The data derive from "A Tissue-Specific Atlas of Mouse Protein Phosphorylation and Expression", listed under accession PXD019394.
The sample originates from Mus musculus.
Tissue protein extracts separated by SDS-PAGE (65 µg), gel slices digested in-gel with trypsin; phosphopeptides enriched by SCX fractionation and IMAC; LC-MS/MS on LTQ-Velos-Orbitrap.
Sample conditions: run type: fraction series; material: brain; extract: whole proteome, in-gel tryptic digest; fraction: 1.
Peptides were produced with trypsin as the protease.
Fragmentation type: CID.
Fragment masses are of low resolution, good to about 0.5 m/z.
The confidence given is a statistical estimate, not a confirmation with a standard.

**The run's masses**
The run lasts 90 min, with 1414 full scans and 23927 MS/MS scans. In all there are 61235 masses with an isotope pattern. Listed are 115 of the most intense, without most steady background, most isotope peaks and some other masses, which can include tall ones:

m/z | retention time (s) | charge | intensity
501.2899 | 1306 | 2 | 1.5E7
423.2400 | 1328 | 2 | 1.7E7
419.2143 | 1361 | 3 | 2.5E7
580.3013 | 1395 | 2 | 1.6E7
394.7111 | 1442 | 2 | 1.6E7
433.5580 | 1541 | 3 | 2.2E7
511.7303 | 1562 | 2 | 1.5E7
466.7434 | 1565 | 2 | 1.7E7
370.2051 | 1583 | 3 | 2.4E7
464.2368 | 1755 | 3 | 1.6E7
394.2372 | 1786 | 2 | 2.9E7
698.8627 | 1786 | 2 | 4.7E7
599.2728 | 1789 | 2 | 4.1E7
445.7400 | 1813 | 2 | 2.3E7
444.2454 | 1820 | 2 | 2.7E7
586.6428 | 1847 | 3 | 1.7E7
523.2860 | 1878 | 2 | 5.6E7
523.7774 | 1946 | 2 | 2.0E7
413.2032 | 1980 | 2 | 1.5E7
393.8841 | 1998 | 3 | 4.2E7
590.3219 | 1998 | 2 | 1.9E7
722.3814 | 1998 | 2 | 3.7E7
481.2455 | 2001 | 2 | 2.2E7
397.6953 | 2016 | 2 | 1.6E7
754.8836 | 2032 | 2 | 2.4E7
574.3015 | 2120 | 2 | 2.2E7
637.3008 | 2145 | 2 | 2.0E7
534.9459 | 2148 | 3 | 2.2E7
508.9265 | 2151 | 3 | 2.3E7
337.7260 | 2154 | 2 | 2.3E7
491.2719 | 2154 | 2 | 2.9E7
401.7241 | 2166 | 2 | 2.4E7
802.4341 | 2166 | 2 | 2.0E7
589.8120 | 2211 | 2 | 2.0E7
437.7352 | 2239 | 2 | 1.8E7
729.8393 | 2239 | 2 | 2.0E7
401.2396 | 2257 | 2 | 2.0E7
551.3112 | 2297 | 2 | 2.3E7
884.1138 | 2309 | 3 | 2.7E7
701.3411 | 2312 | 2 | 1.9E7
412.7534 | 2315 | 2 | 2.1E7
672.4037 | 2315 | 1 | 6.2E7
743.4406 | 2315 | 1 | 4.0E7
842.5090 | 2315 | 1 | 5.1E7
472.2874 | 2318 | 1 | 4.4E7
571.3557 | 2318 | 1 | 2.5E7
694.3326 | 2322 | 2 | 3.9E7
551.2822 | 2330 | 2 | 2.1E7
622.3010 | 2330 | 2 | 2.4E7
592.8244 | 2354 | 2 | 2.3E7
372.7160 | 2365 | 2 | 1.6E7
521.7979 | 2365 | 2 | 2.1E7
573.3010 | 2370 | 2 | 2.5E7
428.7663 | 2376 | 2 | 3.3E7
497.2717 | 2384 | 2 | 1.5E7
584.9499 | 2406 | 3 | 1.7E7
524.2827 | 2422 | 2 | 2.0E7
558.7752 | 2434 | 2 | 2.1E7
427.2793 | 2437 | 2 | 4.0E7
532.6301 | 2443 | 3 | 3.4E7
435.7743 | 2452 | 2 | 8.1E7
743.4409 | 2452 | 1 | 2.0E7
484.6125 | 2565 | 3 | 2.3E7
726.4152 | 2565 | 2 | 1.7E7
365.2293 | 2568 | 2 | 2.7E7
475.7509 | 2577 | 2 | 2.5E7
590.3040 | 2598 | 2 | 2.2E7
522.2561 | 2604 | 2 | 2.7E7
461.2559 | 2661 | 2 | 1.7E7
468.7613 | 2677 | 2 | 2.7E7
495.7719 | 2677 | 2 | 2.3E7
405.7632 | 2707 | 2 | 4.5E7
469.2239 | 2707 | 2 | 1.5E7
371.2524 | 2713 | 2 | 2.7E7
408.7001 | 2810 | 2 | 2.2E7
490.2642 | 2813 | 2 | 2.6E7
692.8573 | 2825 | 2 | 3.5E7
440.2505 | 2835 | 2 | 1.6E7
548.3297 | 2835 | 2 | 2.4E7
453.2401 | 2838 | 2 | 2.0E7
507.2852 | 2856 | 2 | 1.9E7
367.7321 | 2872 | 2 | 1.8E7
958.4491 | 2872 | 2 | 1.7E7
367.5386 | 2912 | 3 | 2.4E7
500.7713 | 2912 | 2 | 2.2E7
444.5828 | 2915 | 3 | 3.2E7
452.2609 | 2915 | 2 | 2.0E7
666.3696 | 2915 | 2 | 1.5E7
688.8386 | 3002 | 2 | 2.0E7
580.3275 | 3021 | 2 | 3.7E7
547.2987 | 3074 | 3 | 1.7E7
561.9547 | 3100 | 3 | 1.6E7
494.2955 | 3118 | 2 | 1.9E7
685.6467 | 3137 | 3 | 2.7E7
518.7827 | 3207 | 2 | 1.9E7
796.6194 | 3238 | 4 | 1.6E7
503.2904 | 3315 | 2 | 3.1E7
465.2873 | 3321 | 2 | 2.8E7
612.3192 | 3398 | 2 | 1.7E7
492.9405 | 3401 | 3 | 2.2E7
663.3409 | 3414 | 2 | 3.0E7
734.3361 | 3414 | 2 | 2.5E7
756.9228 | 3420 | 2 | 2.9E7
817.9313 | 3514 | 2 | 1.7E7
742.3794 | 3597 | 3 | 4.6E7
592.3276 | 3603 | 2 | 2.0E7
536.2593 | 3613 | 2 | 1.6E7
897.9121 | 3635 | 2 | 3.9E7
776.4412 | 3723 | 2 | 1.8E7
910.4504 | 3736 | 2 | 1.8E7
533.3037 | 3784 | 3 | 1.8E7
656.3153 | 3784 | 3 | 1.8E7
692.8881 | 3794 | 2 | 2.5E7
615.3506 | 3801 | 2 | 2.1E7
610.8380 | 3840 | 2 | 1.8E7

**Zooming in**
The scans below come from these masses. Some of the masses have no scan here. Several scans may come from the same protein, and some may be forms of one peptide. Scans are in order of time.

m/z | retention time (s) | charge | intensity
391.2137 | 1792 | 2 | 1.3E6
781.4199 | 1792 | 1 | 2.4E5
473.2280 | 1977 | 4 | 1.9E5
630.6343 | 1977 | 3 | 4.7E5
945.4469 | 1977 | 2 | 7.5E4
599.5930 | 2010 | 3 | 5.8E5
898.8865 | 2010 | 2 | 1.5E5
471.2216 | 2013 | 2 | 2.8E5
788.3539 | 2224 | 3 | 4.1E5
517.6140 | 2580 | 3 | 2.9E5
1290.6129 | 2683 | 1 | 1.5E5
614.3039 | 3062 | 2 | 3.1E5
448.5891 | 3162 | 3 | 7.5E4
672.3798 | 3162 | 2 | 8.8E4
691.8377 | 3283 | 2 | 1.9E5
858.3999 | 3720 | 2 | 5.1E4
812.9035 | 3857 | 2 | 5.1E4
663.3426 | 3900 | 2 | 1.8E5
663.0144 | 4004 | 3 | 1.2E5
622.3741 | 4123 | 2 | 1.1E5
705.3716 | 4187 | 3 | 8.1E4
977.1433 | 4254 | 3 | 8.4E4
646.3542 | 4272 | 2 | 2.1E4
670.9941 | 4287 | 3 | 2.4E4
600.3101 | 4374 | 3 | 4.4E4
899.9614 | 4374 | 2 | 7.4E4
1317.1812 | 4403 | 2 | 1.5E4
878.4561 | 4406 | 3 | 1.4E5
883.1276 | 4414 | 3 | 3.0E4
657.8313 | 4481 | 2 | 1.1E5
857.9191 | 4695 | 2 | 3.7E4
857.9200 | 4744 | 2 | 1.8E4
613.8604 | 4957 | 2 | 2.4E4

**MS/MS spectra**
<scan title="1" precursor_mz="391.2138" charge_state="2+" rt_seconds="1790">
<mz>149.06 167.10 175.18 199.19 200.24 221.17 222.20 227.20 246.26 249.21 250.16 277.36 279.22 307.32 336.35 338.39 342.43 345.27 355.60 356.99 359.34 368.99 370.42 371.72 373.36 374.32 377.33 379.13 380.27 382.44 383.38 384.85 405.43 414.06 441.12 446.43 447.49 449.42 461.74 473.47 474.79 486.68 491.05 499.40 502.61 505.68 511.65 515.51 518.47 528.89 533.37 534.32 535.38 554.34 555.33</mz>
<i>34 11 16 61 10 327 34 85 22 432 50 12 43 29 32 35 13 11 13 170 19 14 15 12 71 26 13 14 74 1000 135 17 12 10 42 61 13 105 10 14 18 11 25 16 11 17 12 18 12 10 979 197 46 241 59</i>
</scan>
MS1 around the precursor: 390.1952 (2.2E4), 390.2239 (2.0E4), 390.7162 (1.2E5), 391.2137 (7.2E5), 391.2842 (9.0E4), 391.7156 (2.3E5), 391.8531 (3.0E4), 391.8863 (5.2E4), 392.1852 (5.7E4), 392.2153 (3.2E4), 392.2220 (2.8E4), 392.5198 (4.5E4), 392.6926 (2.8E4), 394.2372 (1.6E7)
Rank 1: TFSSIAR (0.90)
Protein: Neurobeachin (Nbea, Q9EPN1)
Peak annotations:
382.44: p-H2O^2
533.37: y5
249.21: b2
221.17: a2
534.32: y5 iso1
446.43: y4
336.35: b3
246.26: y2
447.49: y4 iso1

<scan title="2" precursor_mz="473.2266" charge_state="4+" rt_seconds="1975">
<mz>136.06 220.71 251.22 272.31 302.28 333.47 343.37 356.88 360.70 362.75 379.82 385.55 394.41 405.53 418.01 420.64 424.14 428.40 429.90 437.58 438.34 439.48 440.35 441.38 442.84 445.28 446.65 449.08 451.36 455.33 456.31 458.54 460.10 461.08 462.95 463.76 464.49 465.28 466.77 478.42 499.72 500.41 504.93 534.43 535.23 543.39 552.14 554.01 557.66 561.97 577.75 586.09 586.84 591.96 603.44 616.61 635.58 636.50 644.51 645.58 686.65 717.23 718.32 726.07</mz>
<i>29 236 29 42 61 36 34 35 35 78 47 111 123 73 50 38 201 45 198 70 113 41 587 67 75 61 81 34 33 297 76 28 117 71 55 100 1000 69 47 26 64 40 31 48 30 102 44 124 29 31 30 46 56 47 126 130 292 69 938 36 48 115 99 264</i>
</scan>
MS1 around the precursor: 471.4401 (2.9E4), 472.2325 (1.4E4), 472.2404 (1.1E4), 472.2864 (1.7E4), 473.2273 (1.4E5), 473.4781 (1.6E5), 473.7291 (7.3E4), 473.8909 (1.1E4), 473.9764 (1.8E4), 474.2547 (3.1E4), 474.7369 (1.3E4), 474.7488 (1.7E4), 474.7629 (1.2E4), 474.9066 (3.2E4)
Rank 1: HHIIGDNPNSSDYPAPR (0.99)
Protein: Neurobeachin (Nbea, Q9EPN1)
Peak annotations:
644.51: b12^2
440.35: y4
635.58: b12-H2O^2
726.07: b13^2
220.71: y4^2
603.44: y5
394.41: b7^2
543.39: b10^2 or y10-H2O^2
446.65: y8^2
441.38: y4 iso1
272.31: y2
343.37: y3
136.06: immonium Y

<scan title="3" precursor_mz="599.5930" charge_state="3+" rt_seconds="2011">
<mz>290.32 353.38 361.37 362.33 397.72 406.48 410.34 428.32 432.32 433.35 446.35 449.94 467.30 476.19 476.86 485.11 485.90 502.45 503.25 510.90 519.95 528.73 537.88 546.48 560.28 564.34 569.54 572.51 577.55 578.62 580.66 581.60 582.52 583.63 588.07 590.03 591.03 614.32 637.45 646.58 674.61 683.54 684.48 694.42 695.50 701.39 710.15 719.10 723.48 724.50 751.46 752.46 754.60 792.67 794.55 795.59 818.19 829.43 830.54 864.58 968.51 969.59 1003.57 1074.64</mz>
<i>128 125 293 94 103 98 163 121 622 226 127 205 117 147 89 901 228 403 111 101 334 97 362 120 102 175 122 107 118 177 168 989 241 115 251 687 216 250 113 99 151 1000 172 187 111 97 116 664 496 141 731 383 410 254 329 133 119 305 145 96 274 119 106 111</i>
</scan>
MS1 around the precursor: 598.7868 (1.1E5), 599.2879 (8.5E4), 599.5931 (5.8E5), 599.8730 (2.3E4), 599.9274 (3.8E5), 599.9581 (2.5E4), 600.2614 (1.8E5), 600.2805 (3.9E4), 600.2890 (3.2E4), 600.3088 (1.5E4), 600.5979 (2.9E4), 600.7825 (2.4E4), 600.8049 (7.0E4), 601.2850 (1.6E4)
Rank 1: HAEFESQC[Propionamide]AQYAADR (0.90)
Protein: Neurobeachin (Nbea, Q9EPN1)
Peak annotations:
683.54: b11^2
485.11: y8^2
719.10: b12^2
432.32: y4
723.48: y6
754.60: b13^2
502.45: b8^2
537.88: b9^2
794.55: y7
829.43: b7
361.37: y3
968.51: y8
614.32: b5
433.35: y4 iso1
724.50: y6 iso1
795.59: y7 iso1
290.32: y2
969.59: y8 iso1
467.30: b4-H2O
1003.57: b8
397.72: y7^2
701.39: b6
362.33: y3 iso1

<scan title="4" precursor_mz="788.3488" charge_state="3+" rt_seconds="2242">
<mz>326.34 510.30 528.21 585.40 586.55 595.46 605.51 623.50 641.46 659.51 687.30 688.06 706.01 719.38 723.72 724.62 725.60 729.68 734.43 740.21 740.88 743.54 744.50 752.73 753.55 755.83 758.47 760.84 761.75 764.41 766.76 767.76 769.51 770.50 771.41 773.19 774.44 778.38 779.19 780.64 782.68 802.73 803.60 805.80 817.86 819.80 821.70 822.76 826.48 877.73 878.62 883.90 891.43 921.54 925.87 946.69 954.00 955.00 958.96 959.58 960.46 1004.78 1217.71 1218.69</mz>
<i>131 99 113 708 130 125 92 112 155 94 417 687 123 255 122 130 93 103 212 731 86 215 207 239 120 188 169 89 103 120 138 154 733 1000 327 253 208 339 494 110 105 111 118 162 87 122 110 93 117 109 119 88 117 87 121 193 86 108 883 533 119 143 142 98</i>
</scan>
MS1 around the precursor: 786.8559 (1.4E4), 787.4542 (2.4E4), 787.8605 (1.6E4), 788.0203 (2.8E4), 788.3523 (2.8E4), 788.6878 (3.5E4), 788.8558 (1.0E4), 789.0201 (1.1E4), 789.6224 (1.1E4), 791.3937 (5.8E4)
Rank 1: unassigned

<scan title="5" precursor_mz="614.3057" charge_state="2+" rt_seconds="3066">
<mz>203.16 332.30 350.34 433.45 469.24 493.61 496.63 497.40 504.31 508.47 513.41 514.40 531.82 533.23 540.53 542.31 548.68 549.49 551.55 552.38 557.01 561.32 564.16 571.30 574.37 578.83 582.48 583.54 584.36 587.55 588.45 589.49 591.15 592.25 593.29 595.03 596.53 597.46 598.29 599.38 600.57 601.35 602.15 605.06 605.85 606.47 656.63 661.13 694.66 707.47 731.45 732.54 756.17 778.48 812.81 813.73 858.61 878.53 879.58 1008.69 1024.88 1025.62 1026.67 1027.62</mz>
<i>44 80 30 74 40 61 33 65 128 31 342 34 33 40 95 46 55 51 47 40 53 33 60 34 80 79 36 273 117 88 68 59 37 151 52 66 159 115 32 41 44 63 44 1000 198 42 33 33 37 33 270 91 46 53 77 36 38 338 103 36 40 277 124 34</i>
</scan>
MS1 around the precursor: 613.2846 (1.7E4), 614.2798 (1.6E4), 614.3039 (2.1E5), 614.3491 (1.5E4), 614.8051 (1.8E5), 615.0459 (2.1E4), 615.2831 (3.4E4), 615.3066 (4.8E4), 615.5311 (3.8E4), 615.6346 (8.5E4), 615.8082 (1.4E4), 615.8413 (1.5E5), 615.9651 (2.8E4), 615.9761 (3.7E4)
Rank 1: TTFFLNANDGK (0.99)
Protein: Neurobeachin (Nbea, Q9EPN1)
Peak annotations:
605.06: p-H2O^2
513.41: y9^2
878.53: y8
1025.62: y9
731.45: y7
504.31: y5
1026.67: y9 iso1
879.58: y8 iso1
732.54: y7 iso1
332.30: b3-H2O
497.40: b4
601.35: y6-NH3
778.48: b7-NH3
203.16: b2
469.24: a4
707.47: b6-NH3
350.34: b3

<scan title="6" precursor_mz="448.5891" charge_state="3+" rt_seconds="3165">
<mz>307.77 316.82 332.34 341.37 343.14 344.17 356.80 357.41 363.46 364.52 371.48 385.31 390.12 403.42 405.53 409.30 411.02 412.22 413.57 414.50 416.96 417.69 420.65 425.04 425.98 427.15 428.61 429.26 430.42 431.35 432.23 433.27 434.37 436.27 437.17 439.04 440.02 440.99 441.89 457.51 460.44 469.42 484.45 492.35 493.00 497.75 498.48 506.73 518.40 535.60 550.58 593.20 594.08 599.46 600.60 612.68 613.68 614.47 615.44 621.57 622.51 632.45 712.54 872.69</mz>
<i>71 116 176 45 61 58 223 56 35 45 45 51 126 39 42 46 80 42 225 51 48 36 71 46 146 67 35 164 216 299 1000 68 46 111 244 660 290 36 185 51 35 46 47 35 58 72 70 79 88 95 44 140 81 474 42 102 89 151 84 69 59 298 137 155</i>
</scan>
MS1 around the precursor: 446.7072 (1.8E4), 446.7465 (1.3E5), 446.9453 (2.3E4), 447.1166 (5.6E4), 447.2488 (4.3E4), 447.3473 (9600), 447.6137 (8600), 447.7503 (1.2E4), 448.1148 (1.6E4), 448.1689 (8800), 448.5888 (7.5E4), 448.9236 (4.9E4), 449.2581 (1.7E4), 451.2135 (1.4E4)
Rank 1: KLEDLLNSVGQK (0.99)
Protein: Cytoplasmic dynein 2 heavy chain 1 (Dync2h1, Q45VK7)
Peak annotations:
599.46: b5 or b11^2
431.35: y4
632.45: y6
356.80: b6^2
332.34: y3
614.47: y6-H2O
712.54: b6
316.82: y6^2
535.60: b10^2
518.40: y5

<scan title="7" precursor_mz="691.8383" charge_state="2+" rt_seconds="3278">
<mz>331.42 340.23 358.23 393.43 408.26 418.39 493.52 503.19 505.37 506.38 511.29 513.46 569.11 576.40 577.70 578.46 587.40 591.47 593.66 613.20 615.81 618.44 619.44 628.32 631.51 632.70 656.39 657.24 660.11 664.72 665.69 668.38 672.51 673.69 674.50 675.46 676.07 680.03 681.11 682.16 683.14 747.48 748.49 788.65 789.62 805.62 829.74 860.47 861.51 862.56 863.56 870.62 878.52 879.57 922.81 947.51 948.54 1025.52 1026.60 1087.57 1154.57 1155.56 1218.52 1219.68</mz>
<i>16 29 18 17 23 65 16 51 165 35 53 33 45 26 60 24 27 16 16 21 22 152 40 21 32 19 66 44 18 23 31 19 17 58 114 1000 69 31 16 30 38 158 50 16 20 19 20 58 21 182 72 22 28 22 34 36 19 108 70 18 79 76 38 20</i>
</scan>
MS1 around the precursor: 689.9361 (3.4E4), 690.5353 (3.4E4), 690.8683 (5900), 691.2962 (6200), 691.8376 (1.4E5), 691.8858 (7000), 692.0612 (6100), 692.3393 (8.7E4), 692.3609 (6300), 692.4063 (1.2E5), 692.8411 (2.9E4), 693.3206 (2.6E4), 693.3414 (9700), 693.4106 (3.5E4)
Rank 1: EVEYDELSSALK (0.99)
Protein: Cytoplasmic dynein 2 heavy chain 1 (Dync2h1, Q45VK7)
Peak annotations:
862.56: y8
505.37: y5
747.48: y7
618.44: y6
1025.52: y9
1154.57: y10
863.56: y8 iso1
1026.60: y9 iso1
418.39: y4
860.47: b7-H2O
503.19: b4-H2O
748.49: y7 iso1
619.44: y6 iso1
1218.52: b11-H2O
947.51: b8-H2O
506.38: y5 iso1
513.46: y9^2
340.23: b3-H2O
878.52: b7
861.51: b7-H2O iso1
1219.68: b11-H2O iso1
948.54: b8-H2O iso1
358.23: b3

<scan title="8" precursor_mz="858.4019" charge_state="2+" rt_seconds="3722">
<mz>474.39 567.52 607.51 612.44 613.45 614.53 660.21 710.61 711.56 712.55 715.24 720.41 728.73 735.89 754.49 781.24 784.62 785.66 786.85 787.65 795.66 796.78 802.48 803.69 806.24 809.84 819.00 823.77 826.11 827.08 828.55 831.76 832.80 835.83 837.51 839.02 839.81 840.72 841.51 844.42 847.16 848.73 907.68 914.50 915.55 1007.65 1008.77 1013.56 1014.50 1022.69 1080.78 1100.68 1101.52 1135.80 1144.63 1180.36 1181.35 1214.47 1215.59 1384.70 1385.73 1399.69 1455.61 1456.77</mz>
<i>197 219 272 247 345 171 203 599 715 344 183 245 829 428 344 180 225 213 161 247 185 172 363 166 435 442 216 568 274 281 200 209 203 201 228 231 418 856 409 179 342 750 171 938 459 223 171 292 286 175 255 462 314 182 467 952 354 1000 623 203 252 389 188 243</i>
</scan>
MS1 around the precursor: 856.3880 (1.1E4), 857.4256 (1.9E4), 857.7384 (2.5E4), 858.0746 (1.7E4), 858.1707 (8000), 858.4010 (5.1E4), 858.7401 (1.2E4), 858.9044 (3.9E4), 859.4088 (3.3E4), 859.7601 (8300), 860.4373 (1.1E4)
Rank 1: LFAGINSVC[Carbamidomethyl]FDEESK (0.99)
Protein: Cytoplasmic dynein 2 heavy chain 1 (Dync2h1, Q45VK7)
Peak annotations:
1214.47: y10
914.50: y7
728.73: y13^2
1215.59: y10 iso1
1100.68: y9
915.55: y7 iso1
802.48: b8
754.49: y6
1101.52: y9 iso1
1013.56: y8
607.51: y5
784.62: b8-H2O
1384.70: y12
474.39: a5 or y4-H2O
1455.61: y13

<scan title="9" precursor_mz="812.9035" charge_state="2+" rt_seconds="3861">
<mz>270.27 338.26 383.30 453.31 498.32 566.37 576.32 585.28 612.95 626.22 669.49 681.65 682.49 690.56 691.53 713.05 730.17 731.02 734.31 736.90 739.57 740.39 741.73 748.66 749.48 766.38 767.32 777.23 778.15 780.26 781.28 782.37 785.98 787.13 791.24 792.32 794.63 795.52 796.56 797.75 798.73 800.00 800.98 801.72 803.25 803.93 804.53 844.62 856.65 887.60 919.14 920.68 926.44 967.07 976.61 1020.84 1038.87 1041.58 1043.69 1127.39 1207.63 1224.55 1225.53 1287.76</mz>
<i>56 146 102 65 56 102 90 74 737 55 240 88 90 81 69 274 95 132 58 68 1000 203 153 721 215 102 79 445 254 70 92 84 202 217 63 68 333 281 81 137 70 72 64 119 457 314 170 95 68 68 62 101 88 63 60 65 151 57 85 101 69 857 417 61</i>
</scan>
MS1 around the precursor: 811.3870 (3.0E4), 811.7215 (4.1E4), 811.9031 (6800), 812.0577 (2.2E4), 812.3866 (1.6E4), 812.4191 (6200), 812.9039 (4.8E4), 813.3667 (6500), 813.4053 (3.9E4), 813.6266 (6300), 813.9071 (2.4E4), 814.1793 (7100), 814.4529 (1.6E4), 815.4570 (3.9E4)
Rank 1: SISLPNSC[Carbamidomethyl]SILDYR (0.99)
Protein: Cytoplasmic dynein 2 heavy chain 1 (Dync2h1, Q45VK7)
Peak annotations:
1224.55: y10
612.95: y10^2
1225.53: y10 iso1
803.93: p-H2O^2
713.05: y12^2
669.49: y11^2
338.26: y2
566.37: y4
383.30: b4-H2O
766.38: y6
1127.39: y9
682.49: b7-NH3
926.44: y7
1207.63: y10-NH3
453.31: y3
1287.76: b12
1041.58: b10-H2O
270.27: b3-H2O
498.32: b5

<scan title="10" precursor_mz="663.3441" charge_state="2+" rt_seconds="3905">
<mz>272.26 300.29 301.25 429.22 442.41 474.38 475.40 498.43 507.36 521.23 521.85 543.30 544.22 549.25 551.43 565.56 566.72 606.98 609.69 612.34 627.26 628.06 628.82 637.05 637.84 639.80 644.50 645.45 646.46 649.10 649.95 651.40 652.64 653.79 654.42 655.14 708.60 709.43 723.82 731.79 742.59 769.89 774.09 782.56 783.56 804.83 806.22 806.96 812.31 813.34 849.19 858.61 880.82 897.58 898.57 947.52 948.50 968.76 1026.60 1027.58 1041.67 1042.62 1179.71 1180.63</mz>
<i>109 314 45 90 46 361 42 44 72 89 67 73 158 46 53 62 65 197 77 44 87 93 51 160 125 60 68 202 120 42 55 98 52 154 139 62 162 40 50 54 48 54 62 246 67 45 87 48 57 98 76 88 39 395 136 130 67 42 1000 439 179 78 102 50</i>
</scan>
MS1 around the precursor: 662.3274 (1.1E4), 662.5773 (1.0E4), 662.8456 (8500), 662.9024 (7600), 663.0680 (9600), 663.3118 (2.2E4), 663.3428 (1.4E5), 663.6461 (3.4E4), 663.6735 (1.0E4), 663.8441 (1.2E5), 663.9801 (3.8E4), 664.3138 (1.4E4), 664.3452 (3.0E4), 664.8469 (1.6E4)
Rank 1: LWEDPYYLVK (0.99)
Protein: Cytoplasmic dynein 2 heavy chain 1 (Dync2h1, Q45VK7)
Peak annotations:
1026.60: y8
1027.58: y8 iso1
897.58: y7
300.29: b2
782.56: y6
606.98: y9^2
544.22: b4
654.42: p-H2O^2
898.57: y7 iso1
272.26: a2
1179.71: b9
429.22: b3
783.56: y6 iso1
1180.63: b9 iso1

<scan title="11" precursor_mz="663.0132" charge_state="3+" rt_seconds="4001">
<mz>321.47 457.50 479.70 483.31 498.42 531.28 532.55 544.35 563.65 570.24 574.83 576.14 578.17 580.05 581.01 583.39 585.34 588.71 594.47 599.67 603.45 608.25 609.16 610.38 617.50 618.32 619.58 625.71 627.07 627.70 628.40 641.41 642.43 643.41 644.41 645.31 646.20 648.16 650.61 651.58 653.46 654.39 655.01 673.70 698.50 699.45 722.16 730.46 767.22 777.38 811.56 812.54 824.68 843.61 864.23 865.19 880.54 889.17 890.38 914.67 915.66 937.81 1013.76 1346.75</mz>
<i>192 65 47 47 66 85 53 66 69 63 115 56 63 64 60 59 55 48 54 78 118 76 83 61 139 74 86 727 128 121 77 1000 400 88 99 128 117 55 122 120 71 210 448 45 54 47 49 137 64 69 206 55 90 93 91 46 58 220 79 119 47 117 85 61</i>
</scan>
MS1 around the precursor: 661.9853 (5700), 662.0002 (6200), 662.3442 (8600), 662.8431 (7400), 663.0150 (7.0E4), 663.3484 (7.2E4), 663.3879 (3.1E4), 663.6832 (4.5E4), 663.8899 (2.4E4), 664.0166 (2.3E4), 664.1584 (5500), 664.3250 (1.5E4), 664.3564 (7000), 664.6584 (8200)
Rank 1: LPEDDKPSFFGLPANIAR (0.99)
Protein: Cytoplasmic dynein 2 heavy chain 1 (Dync2h1, Q45VK7)
Peak annotations:
641.41: y6
625.71: y17^3
642.43: y6 iso1
889.17: y16^2
811.56: y8
321.47: y6^2
617.50: b11^2
645.31: y12^2
937.81: y17^2
824.68: y15^2
777.38: b7-H2O
544.35: y5
570.24: b5
1346.75: b12
812.54: y8 iso1
698.50: b6
479.70: y9^2

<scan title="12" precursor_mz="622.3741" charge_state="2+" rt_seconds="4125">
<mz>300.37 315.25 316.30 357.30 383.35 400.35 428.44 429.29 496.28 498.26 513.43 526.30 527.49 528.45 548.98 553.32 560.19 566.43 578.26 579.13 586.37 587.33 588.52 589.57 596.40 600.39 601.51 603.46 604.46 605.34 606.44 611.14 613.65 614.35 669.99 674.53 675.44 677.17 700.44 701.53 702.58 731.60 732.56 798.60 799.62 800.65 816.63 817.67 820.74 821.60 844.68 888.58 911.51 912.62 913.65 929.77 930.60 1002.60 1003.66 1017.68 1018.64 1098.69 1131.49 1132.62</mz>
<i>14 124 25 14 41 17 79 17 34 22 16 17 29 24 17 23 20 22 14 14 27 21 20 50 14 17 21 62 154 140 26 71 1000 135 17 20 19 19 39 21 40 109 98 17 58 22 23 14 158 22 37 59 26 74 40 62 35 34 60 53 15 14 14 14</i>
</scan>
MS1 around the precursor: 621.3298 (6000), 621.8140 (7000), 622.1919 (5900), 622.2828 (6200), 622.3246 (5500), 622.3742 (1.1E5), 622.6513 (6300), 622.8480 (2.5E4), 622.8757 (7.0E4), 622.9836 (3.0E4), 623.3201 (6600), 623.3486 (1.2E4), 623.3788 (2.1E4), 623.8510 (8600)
Rank 1: QLSALGFVIPAK (0.99)
Protein: Cytoplasmic dynein 2 heavy chain 1 (Dync2h1, Q45VK7)
Peak annotations:
613.65: p-H2O^2
614.35: p-NH3^2
315.25: y3
731.60: y7
428.44: y4
912.62: b9-NH3
929.77: b9
799.62: b8-NH3
383.35: b4-NH3
913.65: b9-NH3 iso1
700.44: b7-NH3
844.68: y8
930.60: b9 iso1
527.49: y5
816.63: b8
800.65: b8-NH3 iso1
701.53: b7-NH3 iso1
674.53: y6
429.29: y4 iso1
817.67: b8 iso1

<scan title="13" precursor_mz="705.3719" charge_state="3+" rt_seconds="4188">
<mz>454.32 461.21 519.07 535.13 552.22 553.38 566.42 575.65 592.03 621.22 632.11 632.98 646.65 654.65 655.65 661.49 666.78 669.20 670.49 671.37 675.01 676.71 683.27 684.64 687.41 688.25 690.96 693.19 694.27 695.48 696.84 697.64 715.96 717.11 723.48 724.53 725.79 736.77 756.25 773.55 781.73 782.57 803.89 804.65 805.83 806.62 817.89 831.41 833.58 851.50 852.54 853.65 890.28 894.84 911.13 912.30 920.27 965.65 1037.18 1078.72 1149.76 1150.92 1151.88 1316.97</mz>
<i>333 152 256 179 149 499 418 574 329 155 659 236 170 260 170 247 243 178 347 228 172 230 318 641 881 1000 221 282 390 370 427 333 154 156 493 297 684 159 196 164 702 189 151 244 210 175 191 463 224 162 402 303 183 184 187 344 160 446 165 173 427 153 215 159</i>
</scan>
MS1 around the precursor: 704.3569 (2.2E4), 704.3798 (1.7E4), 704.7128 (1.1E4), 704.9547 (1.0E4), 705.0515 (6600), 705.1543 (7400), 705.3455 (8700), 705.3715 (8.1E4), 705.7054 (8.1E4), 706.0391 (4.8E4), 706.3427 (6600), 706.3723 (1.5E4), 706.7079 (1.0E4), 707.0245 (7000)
Rank 1: TLLGSHGQELLIEGLVC[Carbamidomethyl]M[Oxidation]K (0.99)
Protein: Neurobeachin (Nbea, Q9EPN1)
Peak annotations:
781.73: b15^2
632.11: b12^2
575.65: b11^2
553.38: y4
723.48: y6
831.41: b16^2
965.65: y8
1149.76: b11
696.84: b13^2
852.54: y7
454.32: y3
724.53: y6 iso1
519.07: b10^2
911.13: b17^2
1078.72: y9
715.96: b14-H2O^2 or y12-H2O^2
1150.92: b11 iso1

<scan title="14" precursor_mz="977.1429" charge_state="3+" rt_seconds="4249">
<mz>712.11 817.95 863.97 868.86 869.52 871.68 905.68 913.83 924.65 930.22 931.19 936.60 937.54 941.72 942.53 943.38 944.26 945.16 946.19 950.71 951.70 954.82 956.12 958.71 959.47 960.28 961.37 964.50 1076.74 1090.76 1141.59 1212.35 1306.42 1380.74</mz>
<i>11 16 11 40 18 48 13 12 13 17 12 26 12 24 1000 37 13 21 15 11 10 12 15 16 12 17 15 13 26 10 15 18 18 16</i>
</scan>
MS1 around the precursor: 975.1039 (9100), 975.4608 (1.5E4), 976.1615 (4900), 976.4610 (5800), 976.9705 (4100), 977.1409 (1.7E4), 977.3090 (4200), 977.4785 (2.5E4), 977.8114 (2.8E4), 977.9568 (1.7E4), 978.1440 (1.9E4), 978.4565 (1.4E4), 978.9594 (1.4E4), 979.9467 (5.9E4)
Rank 1: unknown

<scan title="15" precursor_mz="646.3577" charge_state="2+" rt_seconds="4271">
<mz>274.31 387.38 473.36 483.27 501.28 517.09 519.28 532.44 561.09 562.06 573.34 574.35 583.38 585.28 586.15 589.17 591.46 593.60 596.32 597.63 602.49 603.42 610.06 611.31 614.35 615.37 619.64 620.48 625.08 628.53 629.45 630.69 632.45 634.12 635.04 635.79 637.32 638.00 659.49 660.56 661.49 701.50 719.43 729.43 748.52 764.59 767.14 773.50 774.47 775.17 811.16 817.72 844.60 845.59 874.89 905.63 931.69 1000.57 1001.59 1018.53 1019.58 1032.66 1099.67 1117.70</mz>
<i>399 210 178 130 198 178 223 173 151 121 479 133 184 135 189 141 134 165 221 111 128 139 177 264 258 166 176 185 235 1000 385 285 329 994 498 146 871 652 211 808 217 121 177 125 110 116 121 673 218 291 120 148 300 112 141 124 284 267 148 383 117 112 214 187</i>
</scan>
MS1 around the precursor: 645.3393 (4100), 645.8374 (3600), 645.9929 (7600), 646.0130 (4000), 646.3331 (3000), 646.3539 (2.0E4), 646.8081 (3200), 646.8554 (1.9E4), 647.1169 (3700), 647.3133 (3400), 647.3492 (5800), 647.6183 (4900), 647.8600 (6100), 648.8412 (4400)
Rank 1: STATSALSWLVR (0.99)
Protein: Neurobeachin (Nbea, Q9EPN1)
Peak annotations:
637.32: p-H2O^2
660.56: y5
773.50: y6
573.34: y4
274.31: y2
1018.53: b10
632.45: b7
844.60: y7
931.69: y8
1000.57: b10-H2O
614.35: b7-H2O
519.28: b6
774.47: y6 iso1
661.49: y5 iso1
1099.67: b11-H2O
387.38: y3
501.28: b6-H2O
1117.70: b11
517.09: y9^2
719.43: b8
1001.59: b10-H2O iso1
574.35: y4 iso1
905.63: b9
701.50: b8-H2O
1019.58: b10 iso1
1032.66: y9
845.59: y7 iso1

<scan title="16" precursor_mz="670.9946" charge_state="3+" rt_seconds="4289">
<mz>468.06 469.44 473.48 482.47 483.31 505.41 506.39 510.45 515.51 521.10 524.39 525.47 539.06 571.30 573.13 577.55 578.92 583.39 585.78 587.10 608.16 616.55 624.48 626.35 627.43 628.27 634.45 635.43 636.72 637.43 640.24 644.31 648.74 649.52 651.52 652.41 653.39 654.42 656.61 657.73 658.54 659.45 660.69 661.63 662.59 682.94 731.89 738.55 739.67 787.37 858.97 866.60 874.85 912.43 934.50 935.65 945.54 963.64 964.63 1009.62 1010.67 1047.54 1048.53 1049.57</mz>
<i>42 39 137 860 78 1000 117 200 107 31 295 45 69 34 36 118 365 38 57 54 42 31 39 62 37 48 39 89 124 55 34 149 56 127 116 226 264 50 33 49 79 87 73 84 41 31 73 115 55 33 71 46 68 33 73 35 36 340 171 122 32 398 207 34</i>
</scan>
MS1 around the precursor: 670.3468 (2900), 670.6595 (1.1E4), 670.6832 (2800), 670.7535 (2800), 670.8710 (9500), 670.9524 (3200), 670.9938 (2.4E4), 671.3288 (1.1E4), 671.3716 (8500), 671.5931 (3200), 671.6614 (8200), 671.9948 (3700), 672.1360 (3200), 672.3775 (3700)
Rank 1: SSAMHLC[Carbamidomethyl]FLPQSPLM[Oxidation]FK as its M+1 isotope (0.99)
Protein: Neurobeachin (Nbea, Q9EPN1)
Peak annotations:
482.47: y8^2
1047.54: b9
963.64: y8
524.39: b9^2
1048.53: b9 iso1
964.63: y8 iso1
473.48: y8-H2O^2
636.72: b11^2
651.52: y5
738.55: y6
515.51: b9-H2O^2
934.50: b8
539.06: y9^2
739.67: y6 iso1
866.60: y7
935.65: b8 iso1
787.37: b7

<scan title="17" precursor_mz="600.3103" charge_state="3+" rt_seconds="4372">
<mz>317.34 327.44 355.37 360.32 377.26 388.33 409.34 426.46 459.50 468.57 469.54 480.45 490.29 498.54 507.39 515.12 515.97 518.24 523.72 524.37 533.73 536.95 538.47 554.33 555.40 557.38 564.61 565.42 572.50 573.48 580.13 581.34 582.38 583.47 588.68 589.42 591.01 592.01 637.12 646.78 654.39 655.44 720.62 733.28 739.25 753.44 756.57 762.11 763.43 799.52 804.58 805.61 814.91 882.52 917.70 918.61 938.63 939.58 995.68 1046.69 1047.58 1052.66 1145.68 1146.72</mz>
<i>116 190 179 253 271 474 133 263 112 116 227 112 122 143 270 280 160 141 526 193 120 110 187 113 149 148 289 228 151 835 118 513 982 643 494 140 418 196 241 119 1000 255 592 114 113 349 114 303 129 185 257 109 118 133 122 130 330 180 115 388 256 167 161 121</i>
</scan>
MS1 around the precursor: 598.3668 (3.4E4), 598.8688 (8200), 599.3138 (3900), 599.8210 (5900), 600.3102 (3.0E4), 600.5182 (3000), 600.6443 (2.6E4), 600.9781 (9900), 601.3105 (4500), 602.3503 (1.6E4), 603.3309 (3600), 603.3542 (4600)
Rank 1: YLLQNTALEVFM[Oxidation]ANR (0.99)
Protein: Neurobeachin (Nbea, Q9EPN1)
Peak annotations:
654.39: y5
573.48: b10^2
720.62: b12^2
523.72: b9^2
1046.69: b9
753.44: y6
762.11: y13^2
564.61: b10-H2O^2
377.26: y6^2
507.39: y4
804.58: b7
1047.58: b9 iso1
655.44: y5 iso1
360.32: y3
1145.68: b10
498.54: y8^2
882.52: y7
917.70: b8
490.29: y4-NH3
1146.72: b10 iso1
995.68: y8
459.50: b8^2
805.61: b7 iso1

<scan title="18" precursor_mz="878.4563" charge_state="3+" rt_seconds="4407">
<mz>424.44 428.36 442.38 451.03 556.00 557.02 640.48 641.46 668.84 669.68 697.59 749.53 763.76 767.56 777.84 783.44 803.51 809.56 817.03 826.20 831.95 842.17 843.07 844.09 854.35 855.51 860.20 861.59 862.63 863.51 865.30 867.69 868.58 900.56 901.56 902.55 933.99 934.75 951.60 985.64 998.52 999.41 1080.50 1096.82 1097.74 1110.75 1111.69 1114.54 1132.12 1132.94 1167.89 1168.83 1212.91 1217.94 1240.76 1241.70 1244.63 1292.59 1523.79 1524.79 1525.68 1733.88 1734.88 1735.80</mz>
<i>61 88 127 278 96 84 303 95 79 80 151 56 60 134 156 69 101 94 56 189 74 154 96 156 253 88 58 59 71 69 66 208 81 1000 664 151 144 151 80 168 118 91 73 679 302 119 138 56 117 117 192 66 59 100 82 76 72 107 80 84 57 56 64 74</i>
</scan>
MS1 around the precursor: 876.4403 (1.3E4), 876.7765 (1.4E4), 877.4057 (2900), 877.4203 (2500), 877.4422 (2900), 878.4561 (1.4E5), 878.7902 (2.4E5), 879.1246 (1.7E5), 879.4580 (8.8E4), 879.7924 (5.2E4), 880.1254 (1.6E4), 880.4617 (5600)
Rank 1: SLVAAPVEIAEC[Carbamidomethyl]GPEPIPYPDPALK (0.99)
Protein: Neurobeachin (Nbea, Q9EPN1)
Peak annotations:
900.56: y8
1096.82: y20^2
901.56: y8 iso1
640.48: y6
451.03: y8^2
867.69: b17^2
1167.89: y22^2
777.84: y14^2
842.17: y15^2
697.59: y13^2
933.99: y17^2
767.56: b8
442.38: b5
1110.75: y10
998.52: y18^2
1132.12: y21^2
803.51: y7
556.00: y10^2
641.46: y6 iso1
428.36: y4
1524.79: b15 iso1
1240.76: b12
951.60: b10
1523.79: b15
668.84: y12^2
1241.70: b12 iso1
862.63: b9-H2O
1734.88: b17 iso1
424.44: b5-H2O
1733.88: b17
749.53: b8-H2O

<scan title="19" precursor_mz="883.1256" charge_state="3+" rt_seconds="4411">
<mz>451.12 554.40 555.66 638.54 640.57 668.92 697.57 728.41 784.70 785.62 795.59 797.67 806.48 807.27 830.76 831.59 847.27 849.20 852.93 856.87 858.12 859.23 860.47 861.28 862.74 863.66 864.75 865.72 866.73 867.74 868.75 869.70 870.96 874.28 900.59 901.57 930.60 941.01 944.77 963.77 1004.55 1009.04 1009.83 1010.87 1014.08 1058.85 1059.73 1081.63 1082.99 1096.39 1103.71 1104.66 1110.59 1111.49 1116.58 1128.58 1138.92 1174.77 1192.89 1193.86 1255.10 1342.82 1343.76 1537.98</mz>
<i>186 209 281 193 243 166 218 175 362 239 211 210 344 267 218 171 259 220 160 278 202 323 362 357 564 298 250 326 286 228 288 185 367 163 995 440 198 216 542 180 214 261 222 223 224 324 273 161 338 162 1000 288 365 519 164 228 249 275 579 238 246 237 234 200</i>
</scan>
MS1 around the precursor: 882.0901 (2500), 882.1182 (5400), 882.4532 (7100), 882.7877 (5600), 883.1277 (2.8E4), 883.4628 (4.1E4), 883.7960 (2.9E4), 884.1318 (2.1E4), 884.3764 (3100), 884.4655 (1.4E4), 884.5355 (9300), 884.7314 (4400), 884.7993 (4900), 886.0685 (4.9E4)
Against scan 18, this peptide measures about 14.01 Da heavier. The peaks in common include that scan's y6, y8, y10, y12^2 and y13^2. Shifted by that mass, divided by the ion's charge: scan 18's y14^2 to 784.70, y15^2 to 849.20, y17^2 to 941.01, y20^2 to 1103.71, y22^2 to 1174.77.
Rank 1: SLVAAPVEIAEC[Propionamide]GPEPIPYPDPALK (0.90)
Protein: Neurobeachin (Nbea, Q9EPN1)
Peak annotations:
1103.71: y20^2
900.59: y8
901.57: y8 iso1
1110.59: y10
784.70: y14^2
865.72: b17-H2O^2
1174.77: y22^2
640.57: y6
849.20: y15^2
697.57: y13^2
941.01: y17^2
1004.55: b19^2
638.54: b7
668.92: y12^2

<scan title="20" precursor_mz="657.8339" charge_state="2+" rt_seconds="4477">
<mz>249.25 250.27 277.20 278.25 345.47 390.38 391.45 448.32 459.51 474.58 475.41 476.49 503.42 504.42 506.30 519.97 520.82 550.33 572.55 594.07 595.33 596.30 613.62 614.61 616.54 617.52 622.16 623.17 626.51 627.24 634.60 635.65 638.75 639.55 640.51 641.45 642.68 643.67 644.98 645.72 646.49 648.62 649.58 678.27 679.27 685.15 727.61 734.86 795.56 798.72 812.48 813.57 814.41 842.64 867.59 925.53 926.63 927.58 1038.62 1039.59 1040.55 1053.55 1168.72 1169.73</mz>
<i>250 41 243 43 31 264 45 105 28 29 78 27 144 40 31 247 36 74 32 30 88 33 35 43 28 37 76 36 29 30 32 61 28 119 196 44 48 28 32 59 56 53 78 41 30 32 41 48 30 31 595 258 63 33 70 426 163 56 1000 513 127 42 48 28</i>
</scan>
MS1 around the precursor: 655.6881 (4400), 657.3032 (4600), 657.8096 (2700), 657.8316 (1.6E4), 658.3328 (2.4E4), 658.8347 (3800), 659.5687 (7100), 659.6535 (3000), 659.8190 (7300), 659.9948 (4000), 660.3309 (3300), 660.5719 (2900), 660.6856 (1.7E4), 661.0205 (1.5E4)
Rank 1: YILIC[Carbamidomethyl]GFWDK (0.99)
Protein: Neurobeachin (Nbea, Q9EPN1)
Peak annotations:
1038.62: y8
812.48: y6
1039.59: y8 iso1
925.53: y7
390.38: b3
813.57: y6 iso1
249.25: a2
519.97: y8^2
277.20: b2
926.63: y7 iso1
503.42: b4
448.32: y3
595.33: y4
475.41: a4
867.59: b7
1168.72: b9
391.45: b3 iso1
1053.55: b8
504.42: b4 iso1
596.30: y4 iso1
1169.73: b9 iso1

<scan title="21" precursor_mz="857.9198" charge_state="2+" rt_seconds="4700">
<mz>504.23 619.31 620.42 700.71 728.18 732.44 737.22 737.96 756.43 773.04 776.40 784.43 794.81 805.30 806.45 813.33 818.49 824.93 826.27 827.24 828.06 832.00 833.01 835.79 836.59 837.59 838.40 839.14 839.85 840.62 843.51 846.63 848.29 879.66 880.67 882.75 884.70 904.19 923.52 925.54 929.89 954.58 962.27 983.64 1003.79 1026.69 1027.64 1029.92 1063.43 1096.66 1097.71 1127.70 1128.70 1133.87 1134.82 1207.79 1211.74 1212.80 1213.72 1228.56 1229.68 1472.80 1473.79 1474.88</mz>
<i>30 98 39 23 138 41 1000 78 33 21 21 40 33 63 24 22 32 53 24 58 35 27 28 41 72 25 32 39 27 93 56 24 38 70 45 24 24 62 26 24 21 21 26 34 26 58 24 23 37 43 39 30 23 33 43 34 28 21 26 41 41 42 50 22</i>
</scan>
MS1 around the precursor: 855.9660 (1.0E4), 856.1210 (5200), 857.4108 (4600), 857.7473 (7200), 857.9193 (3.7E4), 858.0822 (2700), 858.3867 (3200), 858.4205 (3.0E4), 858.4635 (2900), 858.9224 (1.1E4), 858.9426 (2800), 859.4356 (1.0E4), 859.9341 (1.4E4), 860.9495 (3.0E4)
Rank 1: IEPFTTFFLN[Deamidated]ANDGK (0.95)
Protein: Neurobeachin (Nbea, Q9EPN1)
Peak annotations:
737.22: y13^2
728.18: y13-H2O^2
619.31: y6
836.59: b7
1026.69: y9
1096.66: b9
1472.80: y13
732.44: y7
1228.56: y11
620.42: y6 iso1
983.64: b8
818.49: b7-H2O
504.23: y5
1127.70: y10
837.59: b7 iso1
1027.64: y9 iso1
1128.70: y10 iso1

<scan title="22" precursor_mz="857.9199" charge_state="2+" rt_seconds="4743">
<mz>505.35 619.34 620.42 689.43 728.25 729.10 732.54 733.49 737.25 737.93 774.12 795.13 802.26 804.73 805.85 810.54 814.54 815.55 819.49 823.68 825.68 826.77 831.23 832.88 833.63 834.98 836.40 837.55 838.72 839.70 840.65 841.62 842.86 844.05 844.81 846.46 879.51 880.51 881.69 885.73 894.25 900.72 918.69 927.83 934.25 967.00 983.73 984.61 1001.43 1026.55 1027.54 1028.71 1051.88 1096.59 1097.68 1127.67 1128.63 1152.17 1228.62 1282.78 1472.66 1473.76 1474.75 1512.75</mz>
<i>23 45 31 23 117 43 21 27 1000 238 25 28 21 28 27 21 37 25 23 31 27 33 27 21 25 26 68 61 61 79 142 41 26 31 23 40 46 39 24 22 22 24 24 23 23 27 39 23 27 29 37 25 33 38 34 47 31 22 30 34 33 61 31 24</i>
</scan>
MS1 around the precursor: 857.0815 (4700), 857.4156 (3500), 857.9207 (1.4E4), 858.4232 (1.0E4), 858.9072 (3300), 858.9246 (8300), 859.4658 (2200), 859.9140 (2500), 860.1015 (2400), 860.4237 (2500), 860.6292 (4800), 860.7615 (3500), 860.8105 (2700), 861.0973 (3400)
Same precursor as scan 21. A modification may sit on another residue here, which would move the fragments between the two sites. Recurring here: scan 21's b9, y6, y7, y9, y10, y11, y13 and y13^2.
Rank 1: IEPFTTFFLNAN[Deamidated]DGK (0.50); alternatively IEPFTTFFLN[Deamidated]ANDGK (0.40)
Localization is not certain.
Protein: Neurobeachin (Nbea, Q9EPN1)
Peak annotations for the first candidate:
737.25: y13^2
728.25: y13-H2O^2
836.40: b7
1127.67: y10
879.51: y8
619.34: y6
983.73: b8
1096.59: b9
1097.68: b9 iso1
1472.66: y13
1128.63: y10 iso1
1228.62: y11
1026.55: y9
689.43: b6
984.61: b8 iso1
505.35: y5
732.54: y7

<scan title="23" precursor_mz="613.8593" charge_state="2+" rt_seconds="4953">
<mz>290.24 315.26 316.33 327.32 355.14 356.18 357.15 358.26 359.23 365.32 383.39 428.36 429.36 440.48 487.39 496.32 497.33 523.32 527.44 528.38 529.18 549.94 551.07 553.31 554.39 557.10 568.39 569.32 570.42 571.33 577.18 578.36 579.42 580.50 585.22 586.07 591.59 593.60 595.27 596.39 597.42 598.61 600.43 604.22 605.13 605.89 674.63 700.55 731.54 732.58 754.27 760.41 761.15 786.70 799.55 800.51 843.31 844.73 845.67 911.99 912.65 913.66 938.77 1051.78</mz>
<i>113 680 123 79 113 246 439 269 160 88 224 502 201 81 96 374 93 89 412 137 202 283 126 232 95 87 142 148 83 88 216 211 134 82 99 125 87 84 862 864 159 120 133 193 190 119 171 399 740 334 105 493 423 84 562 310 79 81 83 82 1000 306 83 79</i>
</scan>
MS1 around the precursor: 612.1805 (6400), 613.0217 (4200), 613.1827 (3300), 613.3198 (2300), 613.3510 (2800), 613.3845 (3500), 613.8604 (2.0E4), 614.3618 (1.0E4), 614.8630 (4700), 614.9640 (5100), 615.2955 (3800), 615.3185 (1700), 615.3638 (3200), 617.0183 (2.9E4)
Relative to scan 12, this peptide measures about 17.03 Da lighter. The peaks in common include that scan's y3, y4, y5, y6, y7 and y8. Moved by the same mass: scan 12's b8 to 799.55, b9 to 912.65.
Rank 1: [Gln->pyro-Glu]-QLSALGFVIPAK (0.99)
Protein: Cytoplasmic dynein 2 heavy chain 1 (Dync2h1, Q45VK7)
Peak annotations:
912.65: b9
731.54: y7
315.26: y3
799.55: b8
428.36: y4
527.44: y5
700.55: b7
496.32: b5
732.58: y7 iso1
800.51: b8 iso1
913.66: b9 iso1
553.31: b6
383.39: b4
429.36: y4 iso1
674.63: y6
528.38: y5 iso1
554.39: b6 iso1
497.33: b5 iso1
365.32: b4-H2O
844.73: y8

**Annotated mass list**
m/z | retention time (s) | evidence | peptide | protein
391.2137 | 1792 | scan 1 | TFSSIAR | Nbea
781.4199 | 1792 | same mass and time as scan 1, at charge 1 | TFSSIAR | Nbea
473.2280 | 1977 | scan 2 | HHIIGDNPNSSDYPAPR | Nbea
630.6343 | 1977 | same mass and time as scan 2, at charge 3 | HHIIGDNPNSSDYPAPR | Nbea
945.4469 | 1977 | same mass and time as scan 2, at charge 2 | HHIIGDNPNSSDYPAPR | Nbea
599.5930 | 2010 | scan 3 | HAEFESQC[Propionamide]AQYAADR | Nbea
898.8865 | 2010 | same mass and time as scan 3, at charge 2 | HAEFESQC[Propionamide]AQYAADR | Nbea
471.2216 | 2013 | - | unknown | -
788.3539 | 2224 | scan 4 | unknown | -
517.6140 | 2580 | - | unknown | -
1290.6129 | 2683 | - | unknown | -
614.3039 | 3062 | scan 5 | TTFFLNANDGK | Nbea
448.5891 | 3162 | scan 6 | KLEDLLNSVGQK | Dync2h1
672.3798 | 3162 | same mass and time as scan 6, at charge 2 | KLEDLLNSVGQK | Dync2h1
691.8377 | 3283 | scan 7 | EVEYDELSSALK | Dync2h1
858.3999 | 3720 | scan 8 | LFAGINSVC[Carbamidomethyl]FDEESK | Dync2h1
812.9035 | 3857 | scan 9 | SISLPNSC[Carbamidomethyl]SILDYR | Dync2h1
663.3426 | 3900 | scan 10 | LWEDPYYLVK | Dync2h1
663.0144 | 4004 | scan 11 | LPEDDKPSFFGLPANIAR | Dync2h1
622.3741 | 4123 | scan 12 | QLSALGFVIPAK | Dync2h1
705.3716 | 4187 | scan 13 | TLLGSHGQELLIEGLVC[Carbamidomethyl]M[Oxidation]K | Nbea
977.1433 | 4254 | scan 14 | unknown | -
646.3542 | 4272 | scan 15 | STATSALSWLVR | Nbea
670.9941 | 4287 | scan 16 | SSAMHLC[Carbamidomethyl]FLPQSPLM[Oxidation]FK as its M+1 isotope | Nbea
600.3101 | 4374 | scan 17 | YLLQNTALEVFM[Oxidation]ANR | Nbea
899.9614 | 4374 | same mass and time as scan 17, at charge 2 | YLLQNTALEVFM[Oxidation]ANR | Nbea
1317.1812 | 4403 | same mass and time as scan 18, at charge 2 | SLVAAPVEIAEC[Carbamidomethyl]GPEPIPYPDPALK | Nbea
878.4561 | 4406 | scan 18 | SLVAAPVEIAEC[Carbamidomethyl]GPEPIPYPDPALK | Nbea
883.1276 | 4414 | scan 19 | SLVAAPVEIAEC[Propionamide]GPEPIPYPDPALK | Nbea
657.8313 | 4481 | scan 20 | YILIC[Carbamidomethyl]GFWDK | Nbea
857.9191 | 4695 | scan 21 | IEPFTTFFLN[Deamidated]ANDGK | Nbea
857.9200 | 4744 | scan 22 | IEPFTTFFLNAN[Deamidated]DGK (site uncertain) | Nbea
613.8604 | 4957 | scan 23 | [Gln->pyro-Glu]-QLSALGFVIPAK | Dync2h1

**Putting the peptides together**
- Scans 1, 2, 3, 5, 13, 15, 16, 17, 18, 19, 20, 21 and 22: 11 peptides of Neurobeachin (Nbea, Q9EPN1). These scans cover residues 1739-1763, 1903-1921, 1990-2004, 2210-2224, 2370-2396, 2403-2409, 2554-2570, 2681-2690 and 2747-2763 of its 2936 residues.
- Scans 6, 7, 8, 9, 10, 11, 12 and 23: 7 peptides of Cytoplasmic dynein 2 heavy chain 1 (Dync2h1, Q45VK7). These scans cover residues 272-281, 588-599, 1457-1471, 1933-1944, 3128-3139, 3967-3980 and 3986-4003 of its 4306 residues.